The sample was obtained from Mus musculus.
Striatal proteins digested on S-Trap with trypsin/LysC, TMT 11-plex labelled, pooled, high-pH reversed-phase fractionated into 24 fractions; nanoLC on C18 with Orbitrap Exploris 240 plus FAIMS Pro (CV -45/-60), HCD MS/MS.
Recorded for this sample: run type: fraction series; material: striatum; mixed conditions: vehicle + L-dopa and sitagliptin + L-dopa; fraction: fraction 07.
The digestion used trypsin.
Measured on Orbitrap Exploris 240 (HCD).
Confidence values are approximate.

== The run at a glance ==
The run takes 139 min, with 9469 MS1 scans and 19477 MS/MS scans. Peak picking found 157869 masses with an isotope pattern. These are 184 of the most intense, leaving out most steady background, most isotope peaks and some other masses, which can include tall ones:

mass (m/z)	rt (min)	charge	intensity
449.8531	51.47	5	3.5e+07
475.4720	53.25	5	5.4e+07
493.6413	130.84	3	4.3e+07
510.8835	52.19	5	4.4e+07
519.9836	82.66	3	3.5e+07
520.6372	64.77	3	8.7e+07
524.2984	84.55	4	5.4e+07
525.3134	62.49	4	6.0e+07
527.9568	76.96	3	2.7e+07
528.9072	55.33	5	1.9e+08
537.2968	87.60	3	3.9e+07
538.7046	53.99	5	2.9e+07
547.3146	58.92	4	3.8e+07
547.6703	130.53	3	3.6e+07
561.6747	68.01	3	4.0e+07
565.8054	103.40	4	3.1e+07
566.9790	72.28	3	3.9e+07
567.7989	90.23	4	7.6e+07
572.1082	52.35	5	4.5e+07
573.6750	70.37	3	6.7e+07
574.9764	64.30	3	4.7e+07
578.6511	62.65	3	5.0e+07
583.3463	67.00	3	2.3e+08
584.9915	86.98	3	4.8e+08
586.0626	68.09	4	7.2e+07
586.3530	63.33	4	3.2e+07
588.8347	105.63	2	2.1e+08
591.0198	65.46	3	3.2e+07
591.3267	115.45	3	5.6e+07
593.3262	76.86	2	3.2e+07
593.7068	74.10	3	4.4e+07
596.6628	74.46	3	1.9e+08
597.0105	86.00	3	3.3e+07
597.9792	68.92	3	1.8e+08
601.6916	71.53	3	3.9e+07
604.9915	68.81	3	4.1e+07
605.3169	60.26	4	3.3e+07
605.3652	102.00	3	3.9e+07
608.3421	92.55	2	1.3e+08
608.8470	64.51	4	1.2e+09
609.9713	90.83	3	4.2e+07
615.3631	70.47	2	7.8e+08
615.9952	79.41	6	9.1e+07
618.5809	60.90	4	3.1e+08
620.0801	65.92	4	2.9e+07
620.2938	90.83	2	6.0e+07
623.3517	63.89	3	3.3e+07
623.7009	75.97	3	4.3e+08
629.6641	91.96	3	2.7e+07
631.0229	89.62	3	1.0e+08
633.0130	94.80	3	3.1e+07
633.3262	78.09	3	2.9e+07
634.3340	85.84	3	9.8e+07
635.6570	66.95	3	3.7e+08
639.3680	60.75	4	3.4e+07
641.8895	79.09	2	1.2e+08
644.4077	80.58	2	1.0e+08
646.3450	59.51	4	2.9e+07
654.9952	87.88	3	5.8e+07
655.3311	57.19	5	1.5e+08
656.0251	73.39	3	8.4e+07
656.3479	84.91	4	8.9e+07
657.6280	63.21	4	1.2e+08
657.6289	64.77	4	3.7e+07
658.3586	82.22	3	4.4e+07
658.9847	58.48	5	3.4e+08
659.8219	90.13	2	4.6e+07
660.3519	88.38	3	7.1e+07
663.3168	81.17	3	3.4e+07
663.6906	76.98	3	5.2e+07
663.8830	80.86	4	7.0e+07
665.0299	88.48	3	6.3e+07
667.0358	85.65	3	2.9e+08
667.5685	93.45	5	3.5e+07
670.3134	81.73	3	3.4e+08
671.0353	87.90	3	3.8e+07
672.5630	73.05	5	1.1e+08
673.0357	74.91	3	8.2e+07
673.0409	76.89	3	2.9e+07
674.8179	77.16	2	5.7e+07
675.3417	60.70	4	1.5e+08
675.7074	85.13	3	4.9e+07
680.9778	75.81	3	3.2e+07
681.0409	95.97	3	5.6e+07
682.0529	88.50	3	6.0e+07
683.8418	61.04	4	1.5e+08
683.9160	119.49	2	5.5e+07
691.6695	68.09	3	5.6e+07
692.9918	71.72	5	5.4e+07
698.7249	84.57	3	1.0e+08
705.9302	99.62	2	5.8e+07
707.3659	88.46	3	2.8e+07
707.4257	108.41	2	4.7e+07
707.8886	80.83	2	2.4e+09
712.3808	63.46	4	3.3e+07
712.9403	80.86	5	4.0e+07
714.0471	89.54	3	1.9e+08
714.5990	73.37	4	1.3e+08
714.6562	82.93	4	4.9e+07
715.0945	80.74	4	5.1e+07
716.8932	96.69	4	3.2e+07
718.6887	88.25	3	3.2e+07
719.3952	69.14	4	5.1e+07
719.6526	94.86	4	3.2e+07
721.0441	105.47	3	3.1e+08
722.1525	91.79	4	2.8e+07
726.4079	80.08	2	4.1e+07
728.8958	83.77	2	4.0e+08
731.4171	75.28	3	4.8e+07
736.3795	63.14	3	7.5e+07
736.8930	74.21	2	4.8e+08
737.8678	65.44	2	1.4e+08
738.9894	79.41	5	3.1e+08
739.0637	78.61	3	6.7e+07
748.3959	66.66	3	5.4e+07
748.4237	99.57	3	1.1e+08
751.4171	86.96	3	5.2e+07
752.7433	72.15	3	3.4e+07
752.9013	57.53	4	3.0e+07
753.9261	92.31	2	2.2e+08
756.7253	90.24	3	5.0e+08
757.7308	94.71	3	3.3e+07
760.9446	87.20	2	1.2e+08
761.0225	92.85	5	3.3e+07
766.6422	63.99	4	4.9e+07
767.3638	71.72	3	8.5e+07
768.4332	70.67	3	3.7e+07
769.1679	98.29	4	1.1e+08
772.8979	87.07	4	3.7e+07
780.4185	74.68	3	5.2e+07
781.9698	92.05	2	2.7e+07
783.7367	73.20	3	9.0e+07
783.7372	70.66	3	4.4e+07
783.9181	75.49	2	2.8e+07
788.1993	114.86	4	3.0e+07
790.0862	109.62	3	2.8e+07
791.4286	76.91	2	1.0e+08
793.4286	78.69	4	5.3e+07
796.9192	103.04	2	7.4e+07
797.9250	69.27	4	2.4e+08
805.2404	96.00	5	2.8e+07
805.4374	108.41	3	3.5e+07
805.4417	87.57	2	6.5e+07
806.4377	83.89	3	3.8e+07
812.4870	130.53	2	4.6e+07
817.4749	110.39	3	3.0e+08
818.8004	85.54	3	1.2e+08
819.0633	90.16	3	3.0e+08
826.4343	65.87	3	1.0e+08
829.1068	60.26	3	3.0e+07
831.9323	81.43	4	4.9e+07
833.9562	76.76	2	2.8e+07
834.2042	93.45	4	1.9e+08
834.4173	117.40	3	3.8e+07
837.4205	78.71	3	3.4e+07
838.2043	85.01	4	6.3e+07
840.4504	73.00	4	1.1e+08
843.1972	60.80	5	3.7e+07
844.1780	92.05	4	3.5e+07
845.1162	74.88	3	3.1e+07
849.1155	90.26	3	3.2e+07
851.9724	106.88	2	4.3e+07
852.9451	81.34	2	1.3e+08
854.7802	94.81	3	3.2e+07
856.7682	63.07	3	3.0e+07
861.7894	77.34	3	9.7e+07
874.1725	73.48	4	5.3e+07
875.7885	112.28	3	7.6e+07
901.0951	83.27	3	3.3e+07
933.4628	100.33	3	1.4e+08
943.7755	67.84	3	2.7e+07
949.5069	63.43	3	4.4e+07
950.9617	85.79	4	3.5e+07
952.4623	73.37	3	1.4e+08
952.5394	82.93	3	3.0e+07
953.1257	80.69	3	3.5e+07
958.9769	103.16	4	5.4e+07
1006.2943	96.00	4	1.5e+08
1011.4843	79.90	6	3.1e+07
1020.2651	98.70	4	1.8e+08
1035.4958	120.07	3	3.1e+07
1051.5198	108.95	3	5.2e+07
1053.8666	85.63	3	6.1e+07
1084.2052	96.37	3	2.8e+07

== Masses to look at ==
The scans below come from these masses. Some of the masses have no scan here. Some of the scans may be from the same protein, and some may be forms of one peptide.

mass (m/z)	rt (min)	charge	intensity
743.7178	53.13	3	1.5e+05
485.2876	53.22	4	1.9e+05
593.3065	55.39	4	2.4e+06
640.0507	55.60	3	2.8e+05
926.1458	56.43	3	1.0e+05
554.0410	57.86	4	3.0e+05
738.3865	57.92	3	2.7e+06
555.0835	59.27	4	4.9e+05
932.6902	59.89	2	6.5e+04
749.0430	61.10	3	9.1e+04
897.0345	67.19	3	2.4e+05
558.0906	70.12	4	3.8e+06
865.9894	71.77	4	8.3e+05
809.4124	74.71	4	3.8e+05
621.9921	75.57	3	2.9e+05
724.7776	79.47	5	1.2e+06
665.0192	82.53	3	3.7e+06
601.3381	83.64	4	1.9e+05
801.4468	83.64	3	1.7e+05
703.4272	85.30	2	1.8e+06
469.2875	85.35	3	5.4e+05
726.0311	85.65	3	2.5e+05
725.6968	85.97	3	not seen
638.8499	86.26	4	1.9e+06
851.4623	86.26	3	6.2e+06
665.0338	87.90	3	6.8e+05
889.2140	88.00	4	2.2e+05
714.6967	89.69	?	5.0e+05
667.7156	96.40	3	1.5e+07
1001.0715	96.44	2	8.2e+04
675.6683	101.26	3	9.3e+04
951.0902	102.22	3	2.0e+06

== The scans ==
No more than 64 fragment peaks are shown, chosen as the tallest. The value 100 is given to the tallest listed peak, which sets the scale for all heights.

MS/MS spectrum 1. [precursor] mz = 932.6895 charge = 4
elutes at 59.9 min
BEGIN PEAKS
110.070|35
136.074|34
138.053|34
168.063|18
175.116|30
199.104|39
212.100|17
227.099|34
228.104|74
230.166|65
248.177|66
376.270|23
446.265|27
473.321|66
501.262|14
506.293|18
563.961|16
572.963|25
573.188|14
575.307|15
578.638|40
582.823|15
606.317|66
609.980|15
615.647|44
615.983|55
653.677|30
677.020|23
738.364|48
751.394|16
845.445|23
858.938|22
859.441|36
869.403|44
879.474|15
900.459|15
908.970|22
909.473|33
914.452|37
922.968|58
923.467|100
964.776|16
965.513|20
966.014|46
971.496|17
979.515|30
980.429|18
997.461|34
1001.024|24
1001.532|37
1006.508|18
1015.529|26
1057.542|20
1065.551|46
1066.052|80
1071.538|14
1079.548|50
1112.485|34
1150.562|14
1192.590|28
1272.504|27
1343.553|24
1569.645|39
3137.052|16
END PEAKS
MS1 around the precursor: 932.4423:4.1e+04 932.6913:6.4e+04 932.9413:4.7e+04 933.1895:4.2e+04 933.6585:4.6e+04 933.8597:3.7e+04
Match: (tmt)-QRVAQAFREGENTQIAEPEAC(cam)DQMYESLAR at M+1, good
Peak assignments:
- y1 +R, 175.12
- y4 +SLA, 446.27
- y5 +E, 575.31
- y6 +Y, 738.36
- y7 +M, 869.40
- y8 +Q, 997.46
- y9 +D, 1112.49
- y10 +C(cam), 1272.50
- y11 +A, 1343.55
- y13 +PE, 1569.65
- b11^2, 751.39
- b11^3, 501.26
- b13^2 +NT, 858.94
- b13^3, 572.96
- b14^2 +Q, 922.97
- b14^3, 615.65
- b15^2 +I, 979.52
- b16^3 +A, 677.02
- b17^2 +E, 1079.55
- b19^2 +PE, 1192.59
- y8-NH3, 980.43
- b14-NH3^2, 914.45
- b16-NH3^2, 1006.51
- int. PEAC(cam)D, 573.19
- Y immonium, 136.07
- whole tag, 230.17
- b14^3 13C, 615.98
- b13^2 13C, 859.44
- b14^2 13C, 923.47

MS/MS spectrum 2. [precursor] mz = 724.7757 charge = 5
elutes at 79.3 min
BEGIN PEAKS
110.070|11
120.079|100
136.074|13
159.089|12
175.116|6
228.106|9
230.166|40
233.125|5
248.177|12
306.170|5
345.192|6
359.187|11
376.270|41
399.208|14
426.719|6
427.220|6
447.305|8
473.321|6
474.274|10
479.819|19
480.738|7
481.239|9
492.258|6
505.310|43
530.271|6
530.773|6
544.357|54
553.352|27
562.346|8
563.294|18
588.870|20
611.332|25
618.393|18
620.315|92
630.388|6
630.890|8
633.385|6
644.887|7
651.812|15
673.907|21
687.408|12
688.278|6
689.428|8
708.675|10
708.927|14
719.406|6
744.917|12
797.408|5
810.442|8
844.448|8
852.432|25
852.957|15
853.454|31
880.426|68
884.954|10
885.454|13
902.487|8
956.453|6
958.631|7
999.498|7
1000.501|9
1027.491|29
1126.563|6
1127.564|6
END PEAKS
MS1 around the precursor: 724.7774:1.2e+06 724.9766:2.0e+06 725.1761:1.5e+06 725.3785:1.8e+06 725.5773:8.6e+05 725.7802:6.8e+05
Match: no confident match

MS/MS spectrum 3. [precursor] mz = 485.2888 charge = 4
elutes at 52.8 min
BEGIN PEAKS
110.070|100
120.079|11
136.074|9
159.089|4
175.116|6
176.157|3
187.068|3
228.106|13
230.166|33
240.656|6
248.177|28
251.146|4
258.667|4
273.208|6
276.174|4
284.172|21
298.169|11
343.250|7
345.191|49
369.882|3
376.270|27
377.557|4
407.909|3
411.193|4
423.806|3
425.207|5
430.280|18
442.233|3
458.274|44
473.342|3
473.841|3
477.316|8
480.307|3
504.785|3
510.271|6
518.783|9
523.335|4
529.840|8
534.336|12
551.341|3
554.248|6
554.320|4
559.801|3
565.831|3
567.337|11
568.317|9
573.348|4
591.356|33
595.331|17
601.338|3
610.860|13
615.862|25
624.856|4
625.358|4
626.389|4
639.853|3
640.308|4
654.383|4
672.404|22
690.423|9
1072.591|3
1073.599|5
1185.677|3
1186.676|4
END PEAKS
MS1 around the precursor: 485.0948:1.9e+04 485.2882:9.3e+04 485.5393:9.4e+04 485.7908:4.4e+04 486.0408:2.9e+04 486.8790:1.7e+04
Match: (tmt)-DLHLGDRVLVGGTK(tmt), firm
Peak assignments:
- y1 +K(tmt), 376.27
- y2 +T, 477.32
- y3 +G, 534.34
- y4 +G, 591.36
- y5 +V, 690.42
- y8^2 +RVL, 529.84
- y10^2 +GD, 615.86
- y11^2 +L, 672.40
- b1 +(tmt)-D, 345.19
- b2 +L, 458.27
- b3 +H, 595.33
- b3^2, 298.17
- b7^2, 518.78
- b8^2 +V, 568.32
- b9^2 +L, 624.86
- y3-H2O^2, 258.67
- y4-H2O, 573.35
- b7-NH3^2, 510.27
- b8-NH3^2, 559.80
- a2, 430.28
- a3, 567.34
- int. LH, 251.15
- int. LGDR, 442.23
- H immonium, 110.07
- whole tag, 230.17
- b9^2 13C, 625.36

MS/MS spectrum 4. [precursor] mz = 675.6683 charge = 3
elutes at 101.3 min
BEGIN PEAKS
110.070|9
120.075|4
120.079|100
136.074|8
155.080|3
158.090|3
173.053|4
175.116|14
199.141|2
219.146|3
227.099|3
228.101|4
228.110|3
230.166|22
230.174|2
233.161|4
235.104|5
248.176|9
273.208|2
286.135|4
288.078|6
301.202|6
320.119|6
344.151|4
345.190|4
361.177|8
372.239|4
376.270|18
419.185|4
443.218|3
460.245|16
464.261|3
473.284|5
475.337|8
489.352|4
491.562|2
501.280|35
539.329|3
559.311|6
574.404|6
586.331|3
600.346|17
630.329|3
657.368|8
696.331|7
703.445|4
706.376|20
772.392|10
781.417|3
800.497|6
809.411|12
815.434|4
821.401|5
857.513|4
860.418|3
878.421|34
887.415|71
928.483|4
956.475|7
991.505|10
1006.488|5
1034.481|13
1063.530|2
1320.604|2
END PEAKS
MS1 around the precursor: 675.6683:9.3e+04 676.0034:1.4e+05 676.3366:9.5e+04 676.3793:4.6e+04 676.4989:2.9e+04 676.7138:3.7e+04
Match: (tmt)-AAEVGDDFLGDFVVGER, firm
Peak assignments:
- y1 +R, 175.12
- y3 +GE, 361.18
- y4 +V, 460.25
- y5 +V, 559.31
- y6 +F, 706.38
- y7 +D, 821.40
- y8 +G, 878.42
- y9 +L, 991.51
- b1 +(tmt)-A, 301.20
- b2 +A, 372.24
- b3 +E, 501.28
- b4 +V, 600.35
- b5 +G, 657.37
- b6 +D, 772.39
- b7 +D, 887.42
- b8 +F, 1034.48
- y1-NH3, 158.09
- y3-NH3, 344.15
- y4-NH3, 443.22
- y8-H2O, 860.42
- a1, 273.21
- a3, 473.28
- a8, 1006.49
- int. GD, 173.05
- int. VV, 199.14
- int. EVG, 286.14
- int. GDD, 288.08
- int. GDF, 320.12
- int. GDFV, 419.19
- F immonium, 120.08
- whole tag, 230.17

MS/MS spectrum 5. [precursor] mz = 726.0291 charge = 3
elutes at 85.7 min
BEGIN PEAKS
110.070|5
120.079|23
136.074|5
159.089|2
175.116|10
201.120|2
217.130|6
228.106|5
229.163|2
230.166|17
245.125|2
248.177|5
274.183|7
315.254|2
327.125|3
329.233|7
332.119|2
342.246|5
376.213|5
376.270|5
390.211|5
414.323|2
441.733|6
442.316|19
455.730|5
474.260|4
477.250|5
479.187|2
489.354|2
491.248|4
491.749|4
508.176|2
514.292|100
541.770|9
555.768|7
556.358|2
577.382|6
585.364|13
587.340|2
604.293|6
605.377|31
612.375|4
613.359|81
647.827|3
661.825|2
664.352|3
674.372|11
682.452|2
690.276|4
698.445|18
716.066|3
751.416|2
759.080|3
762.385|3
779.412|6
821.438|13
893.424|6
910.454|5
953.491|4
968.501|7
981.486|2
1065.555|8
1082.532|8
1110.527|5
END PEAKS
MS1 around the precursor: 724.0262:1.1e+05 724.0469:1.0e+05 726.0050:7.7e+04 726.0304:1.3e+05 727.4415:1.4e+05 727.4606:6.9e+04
Match: (tmt)-RYTEMAEPFFSLAEVR at M+1, firm
Peak assignments:
- y1 +R, 175.12
- y2 +V, 274.18
- y4 +AE, 474.26
- y5 +L, 587.34
- y6 +S, 674.37
- y7 +F, 821.44
- y8 +F, 968.50
- y9 +P, 1065.56
- b4, 779.41
- b4^2, 390.21
- b5 +M, 910.45
- b5^2, 455.73
- b6 +A, 981.49
- b6^2, 491.25
- b7 +E, 1110.53
- b7^2, 555.77
- b8^2 +P, 604.29
- b4-NH3, 762.39
- b5-NH3, 893.42
- a4, 751.42
- a6, 953.49
- a7, 1082.53
- int. EMA, 332.12
- F immonium, 120.08
- Y immonium, 136.07
- whole tag, 230.17
- b6^2 13C, 491.75

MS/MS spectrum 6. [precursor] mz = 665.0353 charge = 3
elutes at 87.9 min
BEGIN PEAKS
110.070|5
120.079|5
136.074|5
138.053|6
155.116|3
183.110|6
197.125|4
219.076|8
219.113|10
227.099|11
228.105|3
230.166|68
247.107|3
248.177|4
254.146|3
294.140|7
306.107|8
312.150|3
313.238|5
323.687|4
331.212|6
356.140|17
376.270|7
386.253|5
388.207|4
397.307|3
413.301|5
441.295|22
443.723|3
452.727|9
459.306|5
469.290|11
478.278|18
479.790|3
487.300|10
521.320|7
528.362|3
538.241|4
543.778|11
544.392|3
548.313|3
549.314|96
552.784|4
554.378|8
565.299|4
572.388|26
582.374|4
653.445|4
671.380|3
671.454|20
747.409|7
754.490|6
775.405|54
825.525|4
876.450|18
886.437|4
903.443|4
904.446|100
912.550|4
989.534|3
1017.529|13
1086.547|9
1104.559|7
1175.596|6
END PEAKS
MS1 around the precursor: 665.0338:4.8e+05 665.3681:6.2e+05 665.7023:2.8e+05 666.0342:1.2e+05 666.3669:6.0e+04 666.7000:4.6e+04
Match: (tmt)-TFAPEEISAM(ox)VLT(-h2o)K(tmt), good
Peak assignments:
- y1 +K(tmt), 376.27
- y2 +T(-h2o), 459.31
- y3 +L, 572.39
- y4 +V, 671.45
- b1 +(tmt)-T, 331.21
- b2 +F, 478.28
- b3 +A, 549.31
- b5 +PE, 775.41
- b6 +E, 904.45
- b7 +I, 1017.53
- b8 +S, 1104.56
- b9 +A, 1175.60
- y2-H2O, 441.30
- y3-H2O, 554.38
- y4-H2O, 653.45
- y5-CH4SO, 754.49
- y6-CH4SO, 825.53
- y7-CH4SO, 912.55
- b6-H2O, 886.44
- b8-H2O, 1086.55
- a3, 521.32
- a5, 747.41
- a6, 876.45
- a7, 989.53
- int. LT(-h2o), 197.13
- int. AM(ox), 219.08
- int. M(ox)V-CO, 219.11
- int. PE, 227.10
- int. M(ox)V, 247.11
- int. SAM(ox), 306.11
- int. PEE, 356.14
- F immonium, 120.08
- whole tag, 230.17

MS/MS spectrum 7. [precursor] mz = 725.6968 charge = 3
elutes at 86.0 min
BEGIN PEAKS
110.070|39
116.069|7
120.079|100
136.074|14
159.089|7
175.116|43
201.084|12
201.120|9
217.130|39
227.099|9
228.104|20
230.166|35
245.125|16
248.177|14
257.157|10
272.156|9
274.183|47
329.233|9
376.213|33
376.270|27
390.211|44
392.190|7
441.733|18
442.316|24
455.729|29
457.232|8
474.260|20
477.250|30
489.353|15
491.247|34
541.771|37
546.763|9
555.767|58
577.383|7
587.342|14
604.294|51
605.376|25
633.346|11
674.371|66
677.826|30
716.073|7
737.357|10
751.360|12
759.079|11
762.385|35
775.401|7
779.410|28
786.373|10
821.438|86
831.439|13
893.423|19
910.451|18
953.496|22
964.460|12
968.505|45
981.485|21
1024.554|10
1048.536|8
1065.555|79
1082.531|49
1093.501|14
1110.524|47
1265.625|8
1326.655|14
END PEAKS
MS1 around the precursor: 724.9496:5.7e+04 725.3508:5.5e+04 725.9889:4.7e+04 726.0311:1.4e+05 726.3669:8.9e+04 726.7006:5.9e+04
Match: (tmt)-RYTEMAEPFFSLAEVR, firm
Peak assignments:
- y1 +R, 175.12
- y2 +V, 274.18
- y4 +AE, 474.26
- y5 +L, 587.34
- y6 +S, 674.37
- y7 +F, 821.44
- y8 +F, 968.51
- y9 +P, 1065.56
- y11 +AE, 1265.63
- b4, 779.41
- b4^2, 390.21
- b5 +M, 910.45
- b5^2, 455.73
- b6 +A, 981.49
- b6^2, 491.25
- b7 +E, 1110.52
- b7^2, 555.77
- b8^2 +P, 604.29
- b9^2 +F, 677.83
- b10^2 +F, 751.36
- y2-NH3, 257.16
- y4-NH3, 457.23
- y9-NH3, 1048.54
- b3-NH3, 633.35
- b4-NH3, 762.39
- b5-NH3, 893.42
- b6-NH3, 964.46
- b7-NH3, 1093.50
- b7-H2O^2, 546.76
- a6, 953.50
- a7, 1082.53
- int. AE, 201.08
- int. SL, 201.12
- int. PF-CO, 217.13
- int. EP, 227.10
- int. PF, 245.13
- int. SLA, 272.16
- int. PFF, 392.19
- F immonium, 120.08
- Y immonium, 136.07
- whole tag, 230.17

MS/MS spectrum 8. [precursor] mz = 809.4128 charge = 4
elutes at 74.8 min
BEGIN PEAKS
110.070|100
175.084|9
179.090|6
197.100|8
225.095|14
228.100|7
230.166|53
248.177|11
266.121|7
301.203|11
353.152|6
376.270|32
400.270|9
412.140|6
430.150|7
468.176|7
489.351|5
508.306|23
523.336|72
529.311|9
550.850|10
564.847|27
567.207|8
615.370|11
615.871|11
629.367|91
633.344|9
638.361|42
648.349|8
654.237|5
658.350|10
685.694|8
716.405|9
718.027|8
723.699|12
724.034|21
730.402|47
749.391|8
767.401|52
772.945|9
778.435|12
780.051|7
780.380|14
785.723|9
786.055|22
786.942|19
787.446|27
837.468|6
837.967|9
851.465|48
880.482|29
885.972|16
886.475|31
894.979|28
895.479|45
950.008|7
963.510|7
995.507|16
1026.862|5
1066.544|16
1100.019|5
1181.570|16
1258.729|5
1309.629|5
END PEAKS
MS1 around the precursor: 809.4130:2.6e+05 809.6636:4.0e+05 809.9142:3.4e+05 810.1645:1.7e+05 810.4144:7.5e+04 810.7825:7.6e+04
Match: (tmt)-AVEEK(tmt)IEW(ox)LESHQDADIEDFK(tmt), good
Peak assignments:
- y1 +K(tmt), 376.27
- y2 +F, 523.34
- y3 +D, 638.36
- y4 +E, 767.40
- y5 +I, 880.48
- y6 +D, 995.51
- y7 +A, 1066.54
- y8 +D, 1181.57
- y9 +Q, 1309.63
- b1 +(tmt)-A, 301.20
- b2 +V, 400.27
- b3 +E, 529.31
- b4 +E, 658.35
- b5^2 +K(tmt), 508.31
- b6^2 +I, 564.85
- b7^2 +E, 629.37
- b8^2 +W(ox), 730.40
- b9^2 +L, 786.94
- b10^2 +E, 851.47
- b11^2 +S, 894.98
- b12^2 +H, 963.51
- b14^3 +QD, 723.70
- b16^3 +AD, 785.72
- y4-H2O, 749.39
- b9-NH3^2, 778.44
- b11-H2O^2, 885.97
- int. SH-CO, 197.10
- int. SH, 225.10
- int. HQ, 266.12
- int. SHQ, 353.15
- int. QDAD, 430.15
- int. SHQD, 468.18
- H immonium, 110.07
- whole tag, 230.17
- b14^3 13C, 724.03
- b16^3 13C, 786.06
- b9^2 13C, 787.45
- b11-H2O^2 13C, 886.48
- b11^2 13C, 895.48

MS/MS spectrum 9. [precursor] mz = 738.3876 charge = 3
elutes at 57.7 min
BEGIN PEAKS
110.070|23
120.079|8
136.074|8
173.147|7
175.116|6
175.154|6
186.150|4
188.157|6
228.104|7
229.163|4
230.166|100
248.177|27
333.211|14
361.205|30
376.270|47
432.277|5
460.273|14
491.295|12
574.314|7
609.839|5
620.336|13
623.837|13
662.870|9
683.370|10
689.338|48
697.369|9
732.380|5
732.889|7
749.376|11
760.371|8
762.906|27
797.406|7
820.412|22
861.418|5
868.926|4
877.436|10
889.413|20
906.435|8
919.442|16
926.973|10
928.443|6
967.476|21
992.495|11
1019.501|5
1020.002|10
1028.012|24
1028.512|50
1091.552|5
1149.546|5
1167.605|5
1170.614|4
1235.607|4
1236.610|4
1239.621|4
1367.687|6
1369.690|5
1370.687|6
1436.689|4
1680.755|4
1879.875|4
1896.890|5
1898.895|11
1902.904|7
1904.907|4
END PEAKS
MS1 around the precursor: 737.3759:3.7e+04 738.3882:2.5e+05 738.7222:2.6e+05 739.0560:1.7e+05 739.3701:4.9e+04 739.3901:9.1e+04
Match: (tmt)-MVNDAEK(tmt)FAEEDK(tmt), firm
Peak assignments:
- y1 +K(tmt), 376.27
- y2 +D, 491.30
- y3 +E, 620.34
- y4 +E, 749.38
- y5 +A, 820.41
- y6 +F, 967.48
- y7^2 +K(tmt), 662.87
- y9^2 +AE, 762.91
- y11^2 +ND, 877.44
- y12^2 +V, 926.97
- b1 +(tmt)-M, 361.21
- b2 +V, 460.27
- b3 +N, 574.31
- b4 +D, 689.34
- b5 +A, 760.37
- b6 +E, 889.41
- b7^2 +K(tmt), 623.84
- b8^2 +F, 697.37
- b9^2 +A, 732.89
- b10^2 +E, 797.41
- b12^2 +ED, 919.44
- y11-NH3^2, 868.93
- a1, 333.21
- a2, 432.28
- a6, 861.42
- prec-H2O^3, 732.38
- F immonium, 120.08
- whole tag, 230.17

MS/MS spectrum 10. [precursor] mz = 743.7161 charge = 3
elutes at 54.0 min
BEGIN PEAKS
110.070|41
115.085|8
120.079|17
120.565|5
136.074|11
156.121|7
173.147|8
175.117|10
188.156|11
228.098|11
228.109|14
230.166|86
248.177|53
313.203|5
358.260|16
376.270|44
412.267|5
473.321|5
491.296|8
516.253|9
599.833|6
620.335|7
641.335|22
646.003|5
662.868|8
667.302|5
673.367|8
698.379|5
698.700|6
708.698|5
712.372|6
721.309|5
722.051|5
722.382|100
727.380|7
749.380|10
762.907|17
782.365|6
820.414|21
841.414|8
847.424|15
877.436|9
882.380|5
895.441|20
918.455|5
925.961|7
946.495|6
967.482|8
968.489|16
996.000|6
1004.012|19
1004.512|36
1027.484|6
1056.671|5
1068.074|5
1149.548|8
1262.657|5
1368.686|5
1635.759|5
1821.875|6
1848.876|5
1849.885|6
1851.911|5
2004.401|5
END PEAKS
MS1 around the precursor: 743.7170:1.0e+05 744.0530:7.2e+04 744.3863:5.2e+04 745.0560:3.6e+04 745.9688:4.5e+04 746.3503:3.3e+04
Relative to scan 9, the neutral mass is about 15.99 Da heavier. The peaks in common include scan 9's y2, y3, y4, y5, y6, y7^2, y9^2 and y11^2.
Match: (tmt)-M(ox)VNDAEK(tmt)FAEEDK(tmt), firm
Peak assignments:
- y1 +K(tmt), 376.27
- y2 +D, 491.30
- y3 +E, 620.34
- y4 +E, 749.38
- y5 +A, 820.41
- y6 +F, 967.48
- y7^2 +K(tmt), 662.87
- y9^2 +AE, 762.91
- y11^2 +ND, 877.44
- b7, 1262.66
- y1-H2O, 358.26
- y12-NH3^2, 918.46
- b2-CH4SO, 412.27
- b4-CH4SO, 641.34
- b5-CH4SO, 712.37
- b6-CH4SO, 841.41
- prec-CH4SO^3, 722.38
- F immonium, 120.08
- whole tag, 230.17

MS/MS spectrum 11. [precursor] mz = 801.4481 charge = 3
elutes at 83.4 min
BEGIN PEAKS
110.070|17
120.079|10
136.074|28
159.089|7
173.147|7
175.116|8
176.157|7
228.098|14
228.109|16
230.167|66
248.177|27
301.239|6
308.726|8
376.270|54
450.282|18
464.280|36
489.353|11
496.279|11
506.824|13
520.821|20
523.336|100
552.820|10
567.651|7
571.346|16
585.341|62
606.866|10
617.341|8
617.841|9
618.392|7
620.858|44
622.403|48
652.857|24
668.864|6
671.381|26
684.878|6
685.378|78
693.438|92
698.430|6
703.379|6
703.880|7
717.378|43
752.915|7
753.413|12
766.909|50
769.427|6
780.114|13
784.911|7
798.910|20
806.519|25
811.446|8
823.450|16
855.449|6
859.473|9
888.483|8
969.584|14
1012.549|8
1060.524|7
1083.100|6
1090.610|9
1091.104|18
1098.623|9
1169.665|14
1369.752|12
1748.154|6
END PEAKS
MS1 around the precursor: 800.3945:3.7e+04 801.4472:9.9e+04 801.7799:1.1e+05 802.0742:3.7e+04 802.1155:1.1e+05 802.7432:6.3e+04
Match: (tmt)-M(ox)K(tmt)QELEAEYLAVFK(tmt), firm
Peak assignments:
- y1 +K(tmt), 376.27
- y2 +F, 523.34
- y3 +V, 622.40
- y4 +A, 693.44
- y5 +L, 806.52
- y6 +Y, 969.58
- y7 +E, 1098.62
- y8 +A, 1169.67
- b4^2, 496.28
- b5^2 +L, 552.82
- b6^2 +E, 617.34
- b7^2 +A, 652.86
- b8^2 +E, 717.38
- b9^2 +Y, 798.91
- b10^2 +L, 855.45
- b8-CH4SO, 1369.75
- prec-CH4SO^3, 780.11
- F immonium, 120.08
- Y immonium, 136.07
- whole tag, 230.17
- b6^2 13C, 617.84

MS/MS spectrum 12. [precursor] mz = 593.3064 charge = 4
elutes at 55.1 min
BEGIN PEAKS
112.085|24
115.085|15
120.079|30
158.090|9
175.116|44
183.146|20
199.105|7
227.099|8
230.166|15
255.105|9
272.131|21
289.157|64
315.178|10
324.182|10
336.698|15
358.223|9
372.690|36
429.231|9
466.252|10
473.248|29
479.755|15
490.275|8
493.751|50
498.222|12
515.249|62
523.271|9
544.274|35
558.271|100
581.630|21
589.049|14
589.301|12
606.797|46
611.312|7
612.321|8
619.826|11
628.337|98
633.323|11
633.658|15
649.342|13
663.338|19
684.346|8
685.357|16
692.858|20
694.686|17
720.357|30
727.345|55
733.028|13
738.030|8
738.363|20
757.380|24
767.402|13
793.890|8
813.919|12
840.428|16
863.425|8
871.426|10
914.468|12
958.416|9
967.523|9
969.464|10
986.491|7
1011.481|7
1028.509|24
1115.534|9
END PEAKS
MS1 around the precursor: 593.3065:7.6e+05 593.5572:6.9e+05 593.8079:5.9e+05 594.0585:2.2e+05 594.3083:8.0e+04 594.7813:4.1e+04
Match: (tmt)-QDRDLEEPINFRLPENR, firm
Peak assignments:
- y1 +R, 175.12
- y2 +N, 289.16
- y4 +PE, 515.25
- y5 +L, 628.34
- y7^2 +FR, 466.25
- y8^2 +N, 523.27
- y11^2 +EPI, 692.86
- y12^2 +E, 757.38
- y13^2 +L, 813.92
- y14^2 +D, 871.43
- y15^3 +R, 633.32
- b1 +(tmt)-Q, 358.22
- b2 +D, 473.25
- b3^2 +R, 315.18
- b4^2 +D, 372.69
- b5^2 +L, 429.23
- b6 +E, 986.49
- b6^2, 493.75
- b7 +E, 1115.53
- b7^2, 558.27
- b8^2 +P, 606.80
- b9^2 +I, 663.34
- b10^2 +N, 720.36
- b11^2 +F, 793.89
- b12^3 +R, 581.63
- b15^3 +LPE, 694.69
- y1-NH3, 158.09
- y2-NH3, 272.13
- y4-NH3, 498.22
- y6-NH3, 767.40
- y7-NH3, 914.47
- y8-NH3, 1028.51
- y10-NH3^2, 619.83
- y11-NH3^2, 684.35
- b3-NH3, 612.32
- b4-NH3, 727.35
- b5-NH3, 840.43
- b6-NH3, 969.46
- b12-NH3^2, 863.43
- prec-NH3^4, 589.05
- int. EP-CO, 199.11
- int. EP, 227.10
- R-NH3 immonium, 112.09
- F immonium, 120.08
- whole tag, 230.17
- prec-NH3^4 13C, 589.30
- y15^3 13C, 633.66

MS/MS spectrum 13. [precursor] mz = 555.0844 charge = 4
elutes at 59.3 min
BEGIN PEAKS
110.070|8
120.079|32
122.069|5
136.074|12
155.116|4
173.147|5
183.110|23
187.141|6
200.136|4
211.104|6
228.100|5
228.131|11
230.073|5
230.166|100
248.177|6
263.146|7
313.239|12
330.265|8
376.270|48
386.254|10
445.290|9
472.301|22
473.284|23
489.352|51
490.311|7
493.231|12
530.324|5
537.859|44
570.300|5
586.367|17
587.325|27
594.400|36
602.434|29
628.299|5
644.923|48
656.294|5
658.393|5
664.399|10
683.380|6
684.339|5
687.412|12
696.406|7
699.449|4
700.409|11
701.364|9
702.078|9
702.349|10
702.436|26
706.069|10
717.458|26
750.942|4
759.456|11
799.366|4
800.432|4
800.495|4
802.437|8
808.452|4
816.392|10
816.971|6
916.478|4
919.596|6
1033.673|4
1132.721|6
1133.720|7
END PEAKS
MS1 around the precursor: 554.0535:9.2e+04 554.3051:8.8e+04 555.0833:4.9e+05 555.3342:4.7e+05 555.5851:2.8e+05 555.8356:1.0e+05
Match: LNK(tmt)DNDTLK(tmt)DLLK(tmt), firm
Peak assignments:
- y1 +K(tmt), 376.27
- y2 +L, 489.35
- y3 +L, 602.43
- y4 +D, 717.46
- y5^2 +K(tmt), 537.86
- y6^2 +L, 594.40
- y7^2 +T, 644.92
- y8^2 +D, 702.44
- y9^2 +N, 759.46
- y10^2 +D, 816.97
- y12^3 +NK(tmt), 702.08
- b2 +LN, 228.13
- b4 +K(tmt)D, 700.41
- y4-H2O, 699.45
- b2-NH3, 211.10
- b4-NH3, 683.38
- a2, 200.14
- int. DN, 230.07
- int. K(tmt)D-CO, 445.29
- int. NK(tmt), 472.30
- int. K(tmt)D, 473.28
- int. LK(tmt)D, 586.37
- int. NK(tmt)D, 587.33
- int. DTLK(tmt), 687.41
- int. NK(tmt)DN, 701.36
- int. K(tmt)DND, 702.35
- whole tag, 230.17

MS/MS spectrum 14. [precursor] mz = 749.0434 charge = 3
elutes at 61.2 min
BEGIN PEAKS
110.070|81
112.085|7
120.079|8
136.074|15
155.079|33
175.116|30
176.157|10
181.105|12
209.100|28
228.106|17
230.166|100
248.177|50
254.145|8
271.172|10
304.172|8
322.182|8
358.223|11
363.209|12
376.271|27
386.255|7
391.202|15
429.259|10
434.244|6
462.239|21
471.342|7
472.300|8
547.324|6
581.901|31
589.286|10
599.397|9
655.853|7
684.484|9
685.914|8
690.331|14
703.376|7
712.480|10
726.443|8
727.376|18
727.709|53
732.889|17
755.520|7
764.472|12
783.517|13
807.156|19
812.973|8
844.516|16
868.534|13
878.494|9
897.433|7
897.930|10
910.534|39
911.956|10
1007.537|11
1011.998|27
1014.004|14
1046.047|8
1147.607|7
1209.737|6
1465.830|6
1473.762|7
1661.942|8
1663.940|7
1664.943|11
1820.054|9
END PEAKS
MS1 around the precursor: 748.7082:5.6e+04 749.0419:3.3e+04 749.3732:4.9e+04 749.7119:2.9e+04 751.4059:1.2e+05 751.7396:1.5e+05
Match: (tmt)-QAC(cam)TPM(ox)FREYSLQVLR at M+1, good
Peak assignments:
- y1 +R, 175.12
- y7, 878.49
- y8 +E, 1007.54
- y10^2 +FR, 655.85
- b1 +(tmt)-Q, 358.22
- b2 +A, 429.26
- b3 +C(cam), 589.29
- b4 +T, 690.33
- y2-NH3, 271.17
- prec-CH4SO^3, 727.38
- R-NH3 immonium, 112.09
- F immonium, 120.08
- Y immonium, 136.07
- whole tag, 230.17
- prec-CH4SO^3 13C, 727.71

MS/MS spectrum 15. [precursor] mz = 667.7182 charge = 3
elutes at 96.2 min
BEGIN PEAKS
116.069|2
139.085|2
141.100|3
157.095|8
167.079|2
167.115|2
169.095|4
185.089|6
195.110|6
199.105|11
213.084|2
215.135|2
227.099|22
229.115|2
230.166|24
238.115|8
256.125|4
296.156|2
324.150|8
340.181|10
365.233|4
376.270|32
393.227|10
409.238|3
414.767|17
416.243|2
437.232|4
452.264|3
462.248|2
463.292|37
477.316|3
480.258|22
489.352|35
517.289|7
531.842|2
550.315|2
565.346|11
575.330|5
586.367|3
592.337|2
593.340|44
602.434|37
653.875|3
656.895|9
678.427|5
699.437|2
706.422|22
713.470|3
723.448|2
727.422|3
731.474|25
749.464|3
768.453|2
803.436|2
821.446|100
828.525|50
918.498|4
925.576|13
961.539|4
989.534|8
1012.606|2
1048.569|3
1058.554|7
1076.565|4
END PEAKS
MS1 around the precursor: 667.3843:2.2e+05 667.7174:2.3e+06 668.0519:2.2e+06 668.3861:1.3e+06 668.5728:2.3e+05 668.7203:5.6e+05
Match: (tmt)-YSLIDPASPPELLK(tmt), firm
Peak assignments:
- y1 +K(tmt), 376.27
- y2 +L, 489.35
- y3 +L, 602.43
- y4 +E, 731.47
- y5 +P, 828.53
- y5^2, 414.77
- y6 +P, 925.58
- y6^2, 463.29
- y7 +S, 1012.61
- b1 +(tmt)-Y, 393.23
- b2 +S, 480.26
- b3 +L, 593.34
- b4 +I, 706.42
- b5 +D, 821.45
- b6 +P, 918.50
- b7 +A, 989.53
- b8 +S, 1076.57
- y4-H2O, 713.47
- b2-H2O, 462.25
- b3-H2O, 575.33
- b5-H2O, 803.44
- b8-H2O, 1058.55
- a1, 365.23
- a2, 452.26
- a3, 565.35
- a4, 678.43
- a7, 961.54
- a8, 1048.57
- int. PA-CO, 141.10
- int. SP-CO, 157.10
- int. SP-H2O, 167.08
- int. PP-CO, 167.12
- int. PA, 169.10
- int. SP, 185.09
- int. PP, 195.11
- int. PE-CO, 199.11
- int. DP, 213.08
- int. PE, 227.10
- int. ID, 229.12
- int. PAS-H2O, 238.12
- int. PAS, 256.13
- int. PPE, 324.15
- int. PEL, 340.18
- int. PPEL, 437.23
- int. PPELL, 550.32
- whole tag, 230.17

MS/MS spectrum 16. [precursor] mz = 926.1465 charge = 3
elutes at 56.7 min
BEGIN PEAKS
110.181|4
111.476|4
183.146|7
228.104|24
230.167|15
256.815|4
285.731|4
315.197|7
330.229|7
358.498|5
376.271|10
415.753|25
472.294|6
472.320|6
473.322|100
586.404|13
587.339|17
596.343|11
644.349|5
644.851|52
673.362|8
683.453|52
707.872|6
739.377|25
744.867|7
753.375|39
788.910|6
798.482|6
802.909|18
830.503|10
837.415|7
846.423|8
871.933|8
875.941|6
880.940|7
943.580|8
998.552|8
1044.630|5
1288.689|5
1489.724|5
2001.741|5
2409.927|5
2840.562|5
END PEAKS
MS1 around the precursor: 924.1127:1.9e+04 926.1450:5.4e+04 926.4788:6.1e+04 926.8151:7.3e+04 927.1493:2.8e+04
Match: (tmt)-QK(tmt)DITEN(deam)GC(cam)VSSAEDPLPK(tmt), firm
Peak assignments:
- y1 +K(tmt), 376.27
- y2 +P, 473.32
- y3 +L, 586.40
- y4 +P, 683.45
- y5 +D, 798.48
- y7 +AE, 998.55
- y12^2, 744.87
- b3 +(tmt)-QK(tmt)D, 830.50
- b3^2, 415.75
- b4 +I, 943.58
- b4^2, 472.29
- b5 +T, 1044.63
- b6^2 +E, 587.34
- b7 +N(deam), 1288.69
- b7^2, 644.85
- b8^2 +G, 673.36
- b9^2 +C(cam), 753.38
- b10^2 +V, 802.91
- b11^2 +S, 846.42
- b11-H2O^2, 837.42
- b12-H2O^2, 880.94
- a1, 330.23
- whole tag, 230.17

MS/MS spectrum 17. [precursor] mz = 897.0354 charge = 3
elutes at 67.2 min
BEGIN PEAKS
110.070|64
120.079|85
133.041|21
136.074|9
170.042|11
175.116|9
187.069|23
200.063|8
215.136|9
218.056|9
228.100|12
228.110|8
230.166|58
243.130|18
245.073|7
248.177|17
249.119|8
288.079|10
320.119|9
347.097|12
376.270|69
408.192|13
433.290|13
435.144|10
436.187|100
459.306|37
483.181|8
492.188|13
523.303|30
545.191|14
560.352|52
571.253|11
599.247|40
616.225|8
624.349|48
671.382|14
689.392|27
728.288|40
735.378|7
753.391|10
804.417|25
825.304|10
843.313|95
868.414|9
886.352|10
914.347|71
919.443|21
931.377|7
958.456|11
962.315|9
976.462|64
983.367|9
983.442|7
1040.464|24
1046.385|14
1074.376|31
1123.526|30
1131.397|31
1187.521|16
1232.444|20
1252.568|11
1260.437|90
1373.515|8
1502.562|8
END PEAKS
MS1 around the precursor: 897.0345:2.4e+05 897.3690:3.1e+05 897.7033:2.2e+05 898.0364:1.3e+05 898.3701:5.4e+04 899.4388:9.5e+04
Match: unassigned

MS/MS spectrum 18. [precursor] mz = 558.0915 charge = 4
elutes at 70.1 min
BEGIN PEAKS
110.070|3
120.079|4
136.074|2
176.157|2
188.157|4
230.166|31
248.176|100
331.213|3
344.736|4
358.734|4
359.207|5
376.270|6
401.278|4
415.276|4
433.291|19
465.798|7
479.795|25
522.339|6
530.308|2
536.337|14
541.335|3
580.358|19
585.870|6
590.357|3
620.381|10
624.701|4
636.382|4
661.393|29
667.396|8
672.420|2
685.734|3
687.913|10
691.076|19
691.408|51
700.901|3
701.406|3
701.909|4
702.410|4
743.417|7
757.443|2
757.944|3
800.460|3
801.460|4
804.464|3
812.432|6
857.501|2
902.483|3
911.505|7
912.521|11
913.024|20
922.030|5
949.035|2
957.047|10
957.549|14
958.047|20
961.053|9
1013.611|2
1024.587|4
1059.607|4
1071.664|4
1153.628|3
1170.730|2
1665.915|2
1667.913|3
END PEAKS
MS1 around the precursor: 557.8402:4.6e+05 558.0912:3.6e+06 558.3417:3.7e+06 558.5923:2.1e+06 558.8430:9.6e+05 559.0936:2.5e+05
Match: unknown

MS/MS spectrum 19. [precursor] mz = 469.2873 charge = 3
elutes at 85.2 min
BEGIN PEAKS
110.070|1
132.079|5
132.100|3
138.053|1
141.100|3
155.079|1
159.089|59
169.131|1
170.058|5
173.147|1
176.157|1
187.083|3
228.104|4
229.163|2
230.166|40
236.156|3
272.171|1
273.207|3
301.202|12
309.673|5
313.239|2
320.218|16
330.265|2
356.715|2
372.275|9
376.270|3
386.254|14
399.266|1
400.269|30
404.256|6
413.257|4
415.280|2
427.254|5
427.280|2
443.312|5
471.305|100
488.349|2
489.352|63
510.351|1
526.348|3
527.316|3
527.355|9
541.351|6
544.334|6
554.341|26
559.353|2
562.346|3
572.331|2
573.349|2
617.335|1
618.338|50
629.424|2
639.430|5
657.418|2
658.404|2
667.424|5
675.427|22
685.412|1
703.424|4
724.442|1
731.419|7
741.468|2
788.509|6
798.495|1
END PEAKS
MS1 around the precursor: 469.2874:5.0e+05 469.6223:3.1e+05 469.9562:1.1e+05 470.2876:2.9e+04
Match: (tmt)-AVAM(ox)LWK(tmt)L, firm
Peak assignments:
- y1 +L, 132.10
- y2 +K(tmt), 489.35
- y3 +W, 675.43
- y4 +L, 788.51
- b1 +(tmt)-A, 301.20
- b2 +V, 400.27
- b3 +A, 471.31
- b4 +M(ox), 618.34
- b5 +L, 731.42
- y3-H2O, 657.42
- y3-NH3, 658.40
- b4-CH4SO, 554.34
- b5-CH4SO, 667.42
- a1, 273.21
- a2, 372.28
- a3, 443.31
- prec^2, 703.42
- int. WK(tmt), 544.33
- W immonium, 159.09
- whole tag, 230.17

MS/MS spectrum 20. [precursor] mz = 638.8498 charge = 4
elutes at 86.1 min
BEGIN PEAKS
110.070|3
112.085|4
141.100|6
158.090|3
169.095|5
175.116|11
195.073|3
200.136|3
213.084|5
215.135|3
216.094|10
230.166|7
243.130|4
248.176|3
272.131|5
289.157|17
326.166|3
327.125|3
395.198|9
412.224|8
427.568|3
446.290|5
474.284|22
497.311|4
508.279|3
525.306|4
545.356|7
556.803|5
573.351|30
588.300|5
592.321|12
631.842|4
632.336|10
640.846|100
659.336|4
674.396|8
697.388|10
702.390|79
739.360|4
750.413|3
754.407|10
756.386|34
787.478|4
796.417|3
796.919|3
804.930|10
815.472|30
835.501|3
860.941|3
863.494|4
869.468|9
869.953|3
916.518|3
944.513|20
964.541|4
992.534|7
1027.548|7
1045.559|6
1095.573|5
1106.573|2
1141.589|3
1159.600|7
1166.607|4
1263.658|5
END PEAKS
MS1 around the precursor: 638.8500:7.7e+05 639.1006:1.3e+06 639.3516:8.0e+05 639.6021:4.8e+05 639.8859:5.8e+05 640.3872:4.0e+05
Match: (tmt)-PFVELETNLPASRIPAGLENR, firm
Peak assignments:
- y1 +R, 175.12
- y2 +N, 289.16
- y5 +GLE, 588.30
- y6 +A, 659.34
- y7 +P, 756.39
- y8 +I, 869.47
- y10^2 +SR, 556.80
- y11^2 +A, 592.32
- y12^2 +P, 640.85
- y12^3, 427.57
- y13^2 +L, 697.39
- y14^2 +N, 754.41
- y15^2 +T, 804.93
- b2 +(tmt)-PF, 474.28
- b3 +V, 573.35
- b4 +E, 702.39
- b5 +L, 815.47
- b6 +E, 944.51
- b7 +T, 1045.56
- b8 +N, 1159.60
- y1-NH3, 158.09
- y2-NH3, 272.13
- y7-NH3, 739.36
- y10-NH3, 1095.57
- y11-NH3, 1166.61
- y12-NH3, 1263.66
- y12-H2O^2, 631.84
- y12-NH3^2, 632.34
- y15-NH3^2, 796.42
- y16-NH3^2, 860.94
- b7-H2O, 1027.55
- b8-H2O, 1141.59
- a2, 446.29
- a3, 545.36
- a4, 674.40
- a5, 787.48
- a6, 916.52
- int. PA-CO, 141.10
- int. PA, 169.10
- int. EL-CO, 215.14
- int. TN, 216.09
- int. EL, 243.13
- int. PASR, 412.22
- int. PASRI, 525.31
- R-NH3 immonium, 112.09
- whole tag, 230.17
- y15-NH3^2 13C, 796.92

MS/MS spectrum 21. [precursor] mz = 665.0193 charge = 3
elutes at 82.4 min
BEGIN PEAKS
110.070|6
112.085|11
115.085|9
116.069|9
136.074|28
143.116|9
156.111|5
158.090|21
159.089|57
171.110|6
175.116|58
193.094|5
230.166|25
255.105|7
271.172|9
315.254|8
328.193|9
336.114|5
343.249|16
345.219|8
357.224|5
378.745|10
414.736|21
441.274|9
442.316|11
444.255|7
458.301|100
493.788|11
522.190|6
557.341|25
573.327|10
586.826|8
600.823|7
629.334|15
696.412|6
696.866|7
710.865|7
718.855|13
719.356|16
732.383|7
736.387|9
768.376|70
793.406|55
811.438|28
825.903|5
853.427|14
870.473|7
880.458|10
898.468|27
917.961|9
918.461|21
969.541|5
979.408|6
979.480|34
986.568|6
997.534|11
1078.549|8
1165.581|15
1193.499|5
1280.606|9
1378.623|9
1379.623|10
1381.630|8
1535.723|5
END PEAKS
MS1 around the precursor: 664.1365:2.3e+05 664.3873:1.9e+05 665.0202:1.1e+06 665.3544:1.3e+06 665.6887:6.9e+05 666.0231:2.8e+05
Match: (tmt)-LVDRDSVWGYDLGLR, firm
Peak assignments:
- y1 +R, 175.12
- y3 +GL, 345.22
- y4 +L, 458.30
- y5 +D, 573.33
- y6 +Y, 736.39
- y7 +G, 793.41
- y8 +W, 979.48
- y9 +V, 1078.55
- y10 +S, 1165.58
- y11 +D, 1280.61
- y12^2 +R, 718.86
- y14^2 +VD, 825.90
- b1 +(tmt)-L, 343.25
- b2 +V, 442.32
- b3 +D, 557.34
- b4^2 +R, 357.22
- b5^2 +D, 414.74
- b8^2 +SVW, 600.82
- b9^2 +G, 629.33
- b10^2 +Y, 710.87
- b11^2 +D, 768.38
- b13^2 +LG, 853.43
- y1-NH3, 158.09
- y2-NH3, 271.17
- y3-NH3, 328.19
- y4-NH3, 441.27
- y6-NH3, 719.36
- b4-NH3, 696.41
- b5-NH3, 811.44
- b6-NH3, 898.47
- b7-NH3, 997.53
- a1, 315.25
- int. LG-CO, 143.12
- int. LG, 171.11
- int. GYD, 336.11
- int. WGYD, 522.19
- R-NH3 immonium, 112.09
- Y immonium, 136.07
- W immonium, 159.09
- whole tag, 230.17

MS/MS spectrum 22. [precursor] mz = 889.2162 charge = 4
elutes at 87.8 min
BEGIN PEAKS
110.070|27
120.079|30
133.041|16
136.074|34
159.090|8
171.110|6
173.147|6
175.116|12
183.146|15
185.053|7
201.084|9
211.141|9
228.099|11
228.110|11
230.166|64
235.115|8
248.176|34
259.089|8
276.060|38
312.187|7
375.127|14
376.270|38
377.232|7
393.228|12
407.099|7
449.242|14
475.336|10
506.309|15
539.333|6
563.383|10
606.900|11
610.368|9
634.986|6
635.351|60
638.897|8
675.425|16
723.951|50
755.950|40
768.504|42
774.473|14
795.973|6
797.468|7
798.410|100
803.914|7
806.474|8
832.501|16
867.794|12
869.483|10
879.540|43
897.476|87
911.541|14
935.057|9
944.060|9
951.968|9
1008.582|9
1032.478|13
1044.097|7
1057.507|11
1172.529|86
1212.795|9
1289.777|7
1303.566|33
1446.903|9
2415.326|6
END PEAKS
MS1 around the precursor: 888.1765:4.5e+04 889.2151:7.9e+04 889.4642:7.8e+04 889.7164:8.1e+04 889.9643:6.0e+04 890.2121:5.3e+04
Match: (tmt)-YIEYVC(cam)DMVAEEPITPHSK(tmt)PM(ox)LVK(tmt) at M+1, firm
Peak assignments:
- y1 +K(tmt), 376.27
- y2 +V, 475.34
- y5 +PM(ox)L, 832.50
- y7^2 +SK(tmt), 638.90
- y9^2 +PH, 755.95
- y10^2 +T, 806.47
- y12^2 +PI, 911.54
- b1 +(tmt)-Y, 393.23
- b2 +I, 506.31
- b3 +E, 635.35
- b4 +Y, 798.41
- b5 +V, 897.48
- b6 +C(cam), 1057.51
- b7 +D, 1172.53
- b8 +M, 1303.57
- y5-CH4SO, 768.50
- y7-CH4SO, 1212.80
- y7-CH4SO^2, 606.90
- y9-CH4SO, 1446.90
- y9-CH4SO^2, 723.95
- y10-CH4SO^2, 774.47
- y10-H2O^2, 797.47
- y12-CH4SO^2, 879.54
- a5, 869.48
- int. VA, 171.11
- int. PI-CO, 183.15
- int. AE, 201.08
- int. PI, 211.14
- int. PH, 235.12
- int. EE, 259.09
- int. C(cam)D, 276.06
- int. PIT, 312.19
- int. VC(cam)D, 375.13
- int. C(cam)DM, 407.10
- int. ITPH, 449.24
- H immonium, 110.07
- C(cam) immonium, 133.04
- Y immonium, 136.07
- whole tag, 230.17

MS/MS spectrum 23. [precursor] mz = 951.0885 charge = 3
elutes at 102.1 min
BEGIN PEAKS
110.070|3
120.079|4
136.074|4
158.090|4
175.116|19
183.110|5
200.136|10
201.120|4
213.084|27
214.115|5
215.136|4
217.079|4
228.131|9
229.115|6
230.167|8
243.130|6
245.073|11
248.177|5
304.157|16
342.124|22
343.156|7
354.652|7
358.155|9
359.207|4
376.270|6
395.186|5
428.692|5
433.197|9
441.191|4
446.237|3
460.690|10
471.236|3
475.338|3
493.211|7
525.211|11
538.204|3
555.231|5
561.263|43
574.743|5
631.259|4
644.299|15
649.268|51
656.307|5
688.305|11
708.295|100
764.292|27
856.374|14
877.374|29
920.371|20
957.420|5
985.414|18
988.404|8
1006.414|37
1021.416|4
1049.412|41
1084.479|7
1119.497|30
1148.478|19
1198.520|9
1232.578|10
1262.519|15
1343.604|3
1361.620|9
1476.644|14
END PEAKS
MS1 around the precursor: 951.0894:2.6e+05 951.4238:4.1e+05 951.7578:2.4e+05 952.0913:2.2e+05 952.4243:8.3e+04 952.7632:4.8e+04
Match: (tmt)-ESDM(ox)PDEVNIDELLELDSEEER, firm
Peak assignments:
- y1 +R, 175.12
- y2 +E, 304.16
- y3 +E, 433.20
- y5 +SE, 649.27
- y6 +D, 764.29
- y7 +L, 877.37
- y8 +E, 1006.41
- y9 +L, 1119.50
- y10 +L, 1232.58
- y11 +E, 1361.62
- y12 +D, 1476.64
- b1 +(tmt)-E, 359.21
- b2 +S, 446.24
- b3 +D, 561.26
- b4 +M(ox), 708.30
- b6 +PD, 920.37
- b7 +E, 1049.41
- b8 +V, 1148.48
- b9 +N, 1262.52
- y1-NH3, 158.09
- y5-H2O, 631.26
- y8-H2O, 988.40
- y11-H2O, 1343.60
- b4-CH4SO, 644.30
- b6-CH4SO, 856.37
- b7-CH4SO, 985.41
- b8-CH4SO, 1084.48
- b9-CH4SO, 1198.52
- a7, 1021.42
- int. NI-CO, 200.14
- int. EV-CO, 201.12
- int. PD, 213.08
- int. VN, 214.12
- int. EL-CO, 215.14
- int. SE, 217.08
- int. NI, 228.13
- int. EV, 229.12
- int. EL, 243.13
- int. DE, 245.07
- int. PDE, 342.12
- int. EVN, 343.16
- int. IDE, 358.16
- int. PDEV, 441.19
- int. IDEL, 471.24
- int. PDEVN, 555.23
- whole tag, 230.17

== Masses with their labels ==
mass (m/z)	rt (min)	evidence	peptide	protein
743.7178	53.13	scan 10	(tmt)-M(ox)VNDAEK(tmt)FAEEDK(tmt)	Hspa5
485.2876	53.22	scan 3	(tmt)-DLHLGDRVLVGGTK(tmt)	Clip2
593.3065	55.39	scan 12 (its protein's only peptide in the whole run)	(tmt)-QDRDLEEPINFRLPENR	Il1rap (rests on one peptide)
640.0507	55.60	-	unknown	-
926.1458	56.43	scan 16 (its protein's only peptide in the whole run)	(tmt)-QK(tmt)DITEN(deam)GC(cam)VSSAEDPLPK(tmt)	Dennd1a (rests on one peptide)
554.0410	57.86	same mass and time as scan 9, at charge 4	(tmt)-MVNDAEK(tmt)FAEEDK(tmt)	Hspa5
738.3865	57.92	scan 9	(tmt)-MVNDAEK(tmt)FAEEDK(tmt)	Hspa5
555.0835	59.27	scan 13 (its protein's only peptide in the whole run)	LNK(tmt)DNDTLK(tmt)DLLK(tmt)	Gorasp2 (rests on one peptide)
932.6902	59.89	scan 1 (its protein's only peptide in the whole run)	(tmt)-QRVAQAFREGENTQIAEPEAC(cam)DQMYESLAR at M+1	Uqcc2 (rests on one peptide)
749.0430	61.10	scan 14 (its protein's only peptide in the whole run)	(tmt)-QAC(cam)TPM(ox)FREYSLQVLR at M+1	Shmt2 (rests on one peptide)
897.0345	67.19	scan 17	unknown	-
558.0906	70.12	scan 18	unknown	-
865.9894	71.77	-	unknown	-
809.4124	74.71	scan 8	(tmt)-AVEEK(tmt)IEW(ox)LESHQDADIEDFK(tmt)	Hspa5
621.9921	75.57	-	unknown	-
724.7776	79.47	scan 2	unknown	-
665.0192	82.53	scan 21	(tmt)-LVDRDSVWGYDLGLR	Myorg
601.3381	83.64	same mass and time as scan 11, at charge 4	(tmt)-M(ox)K(tmt)QELEAEYLAVFK(tmt)	Snx5
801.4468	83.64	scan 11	(tmt)-M(ox)K(tmt)QELEAEYLAVFK(tmt)	Snx5
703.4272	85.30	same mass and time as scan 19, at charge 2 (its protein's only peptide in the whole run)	(tmt)-AVAM(ox)LWK(tmt)L	Sdhd (rests on one peptide)
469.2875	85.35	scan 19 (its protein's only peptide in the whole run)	(tmt)-AVAM(ox)LWK(tmt)L	Sdhd (rests on one peptide)
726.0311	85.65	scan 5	(tmt)-RYTEMAEPFFSLAEVR at M+1	Myorg
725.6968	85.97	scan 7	(tmt)-RYTEMAEPFFSLAEVR	Myorg
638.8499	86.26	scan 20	(tmt)-PFVELETNLPASRIPAGLENR	Ddt
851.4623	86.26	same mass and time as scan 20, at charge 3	(tmt)-PFVELETNLPASRIPAGLENR	Ddt
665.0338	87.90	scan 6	(tmt)-TFAPEEISAM(ox)VLT(-h2o)K(tmt)	Hspa5
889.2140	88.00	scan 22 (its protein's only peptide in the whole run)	(tmt)-YIEYVC(cam)DMVAEEPITPHSK(tmt)PM(ox)LVK(tmt) at M+1	Gak (rests on one peptide)
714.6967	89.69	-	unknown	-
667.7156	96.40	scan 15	(tmt)-YSLIDPASPPELLK(tmt)	Clip2
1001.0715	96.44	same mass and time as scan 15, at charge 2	(tmt)-YSLIDPASPPELLK(tmt)	Clip2
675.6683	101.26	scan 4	(tmt)-AAEVGDDFLGDFVVGER	Clip2
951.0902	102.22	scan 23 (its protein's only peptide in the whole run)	(tmt)-ESDM(ox)PDEVNIDELLELDSEEER	Ppp1r14a (rests on one peptide)

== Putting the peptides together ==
- Scans 3, 4 and 15: 3 peptides of CAP-Gly domain-containing linker protein 2 (Clip2, Q9Z0H8). These scans cover residues 69-85, 219-232 and 973-986 of its 1047 residues.
- Scans 5, 7 and 21: 2 peptides of Myogenesis-regulating glycosidase (Myorg, Q69ZQ1). These scans cover residues 488-503 and 517-531 of its 716 residues.
- Scans 6, 8, 9 and 10: 3 peptides of Endoplasmic reticulum chaperone BiP (Hspa5, P20029). These scans cover residues 140-153, 542-554 and 598-618 of its 655 residues.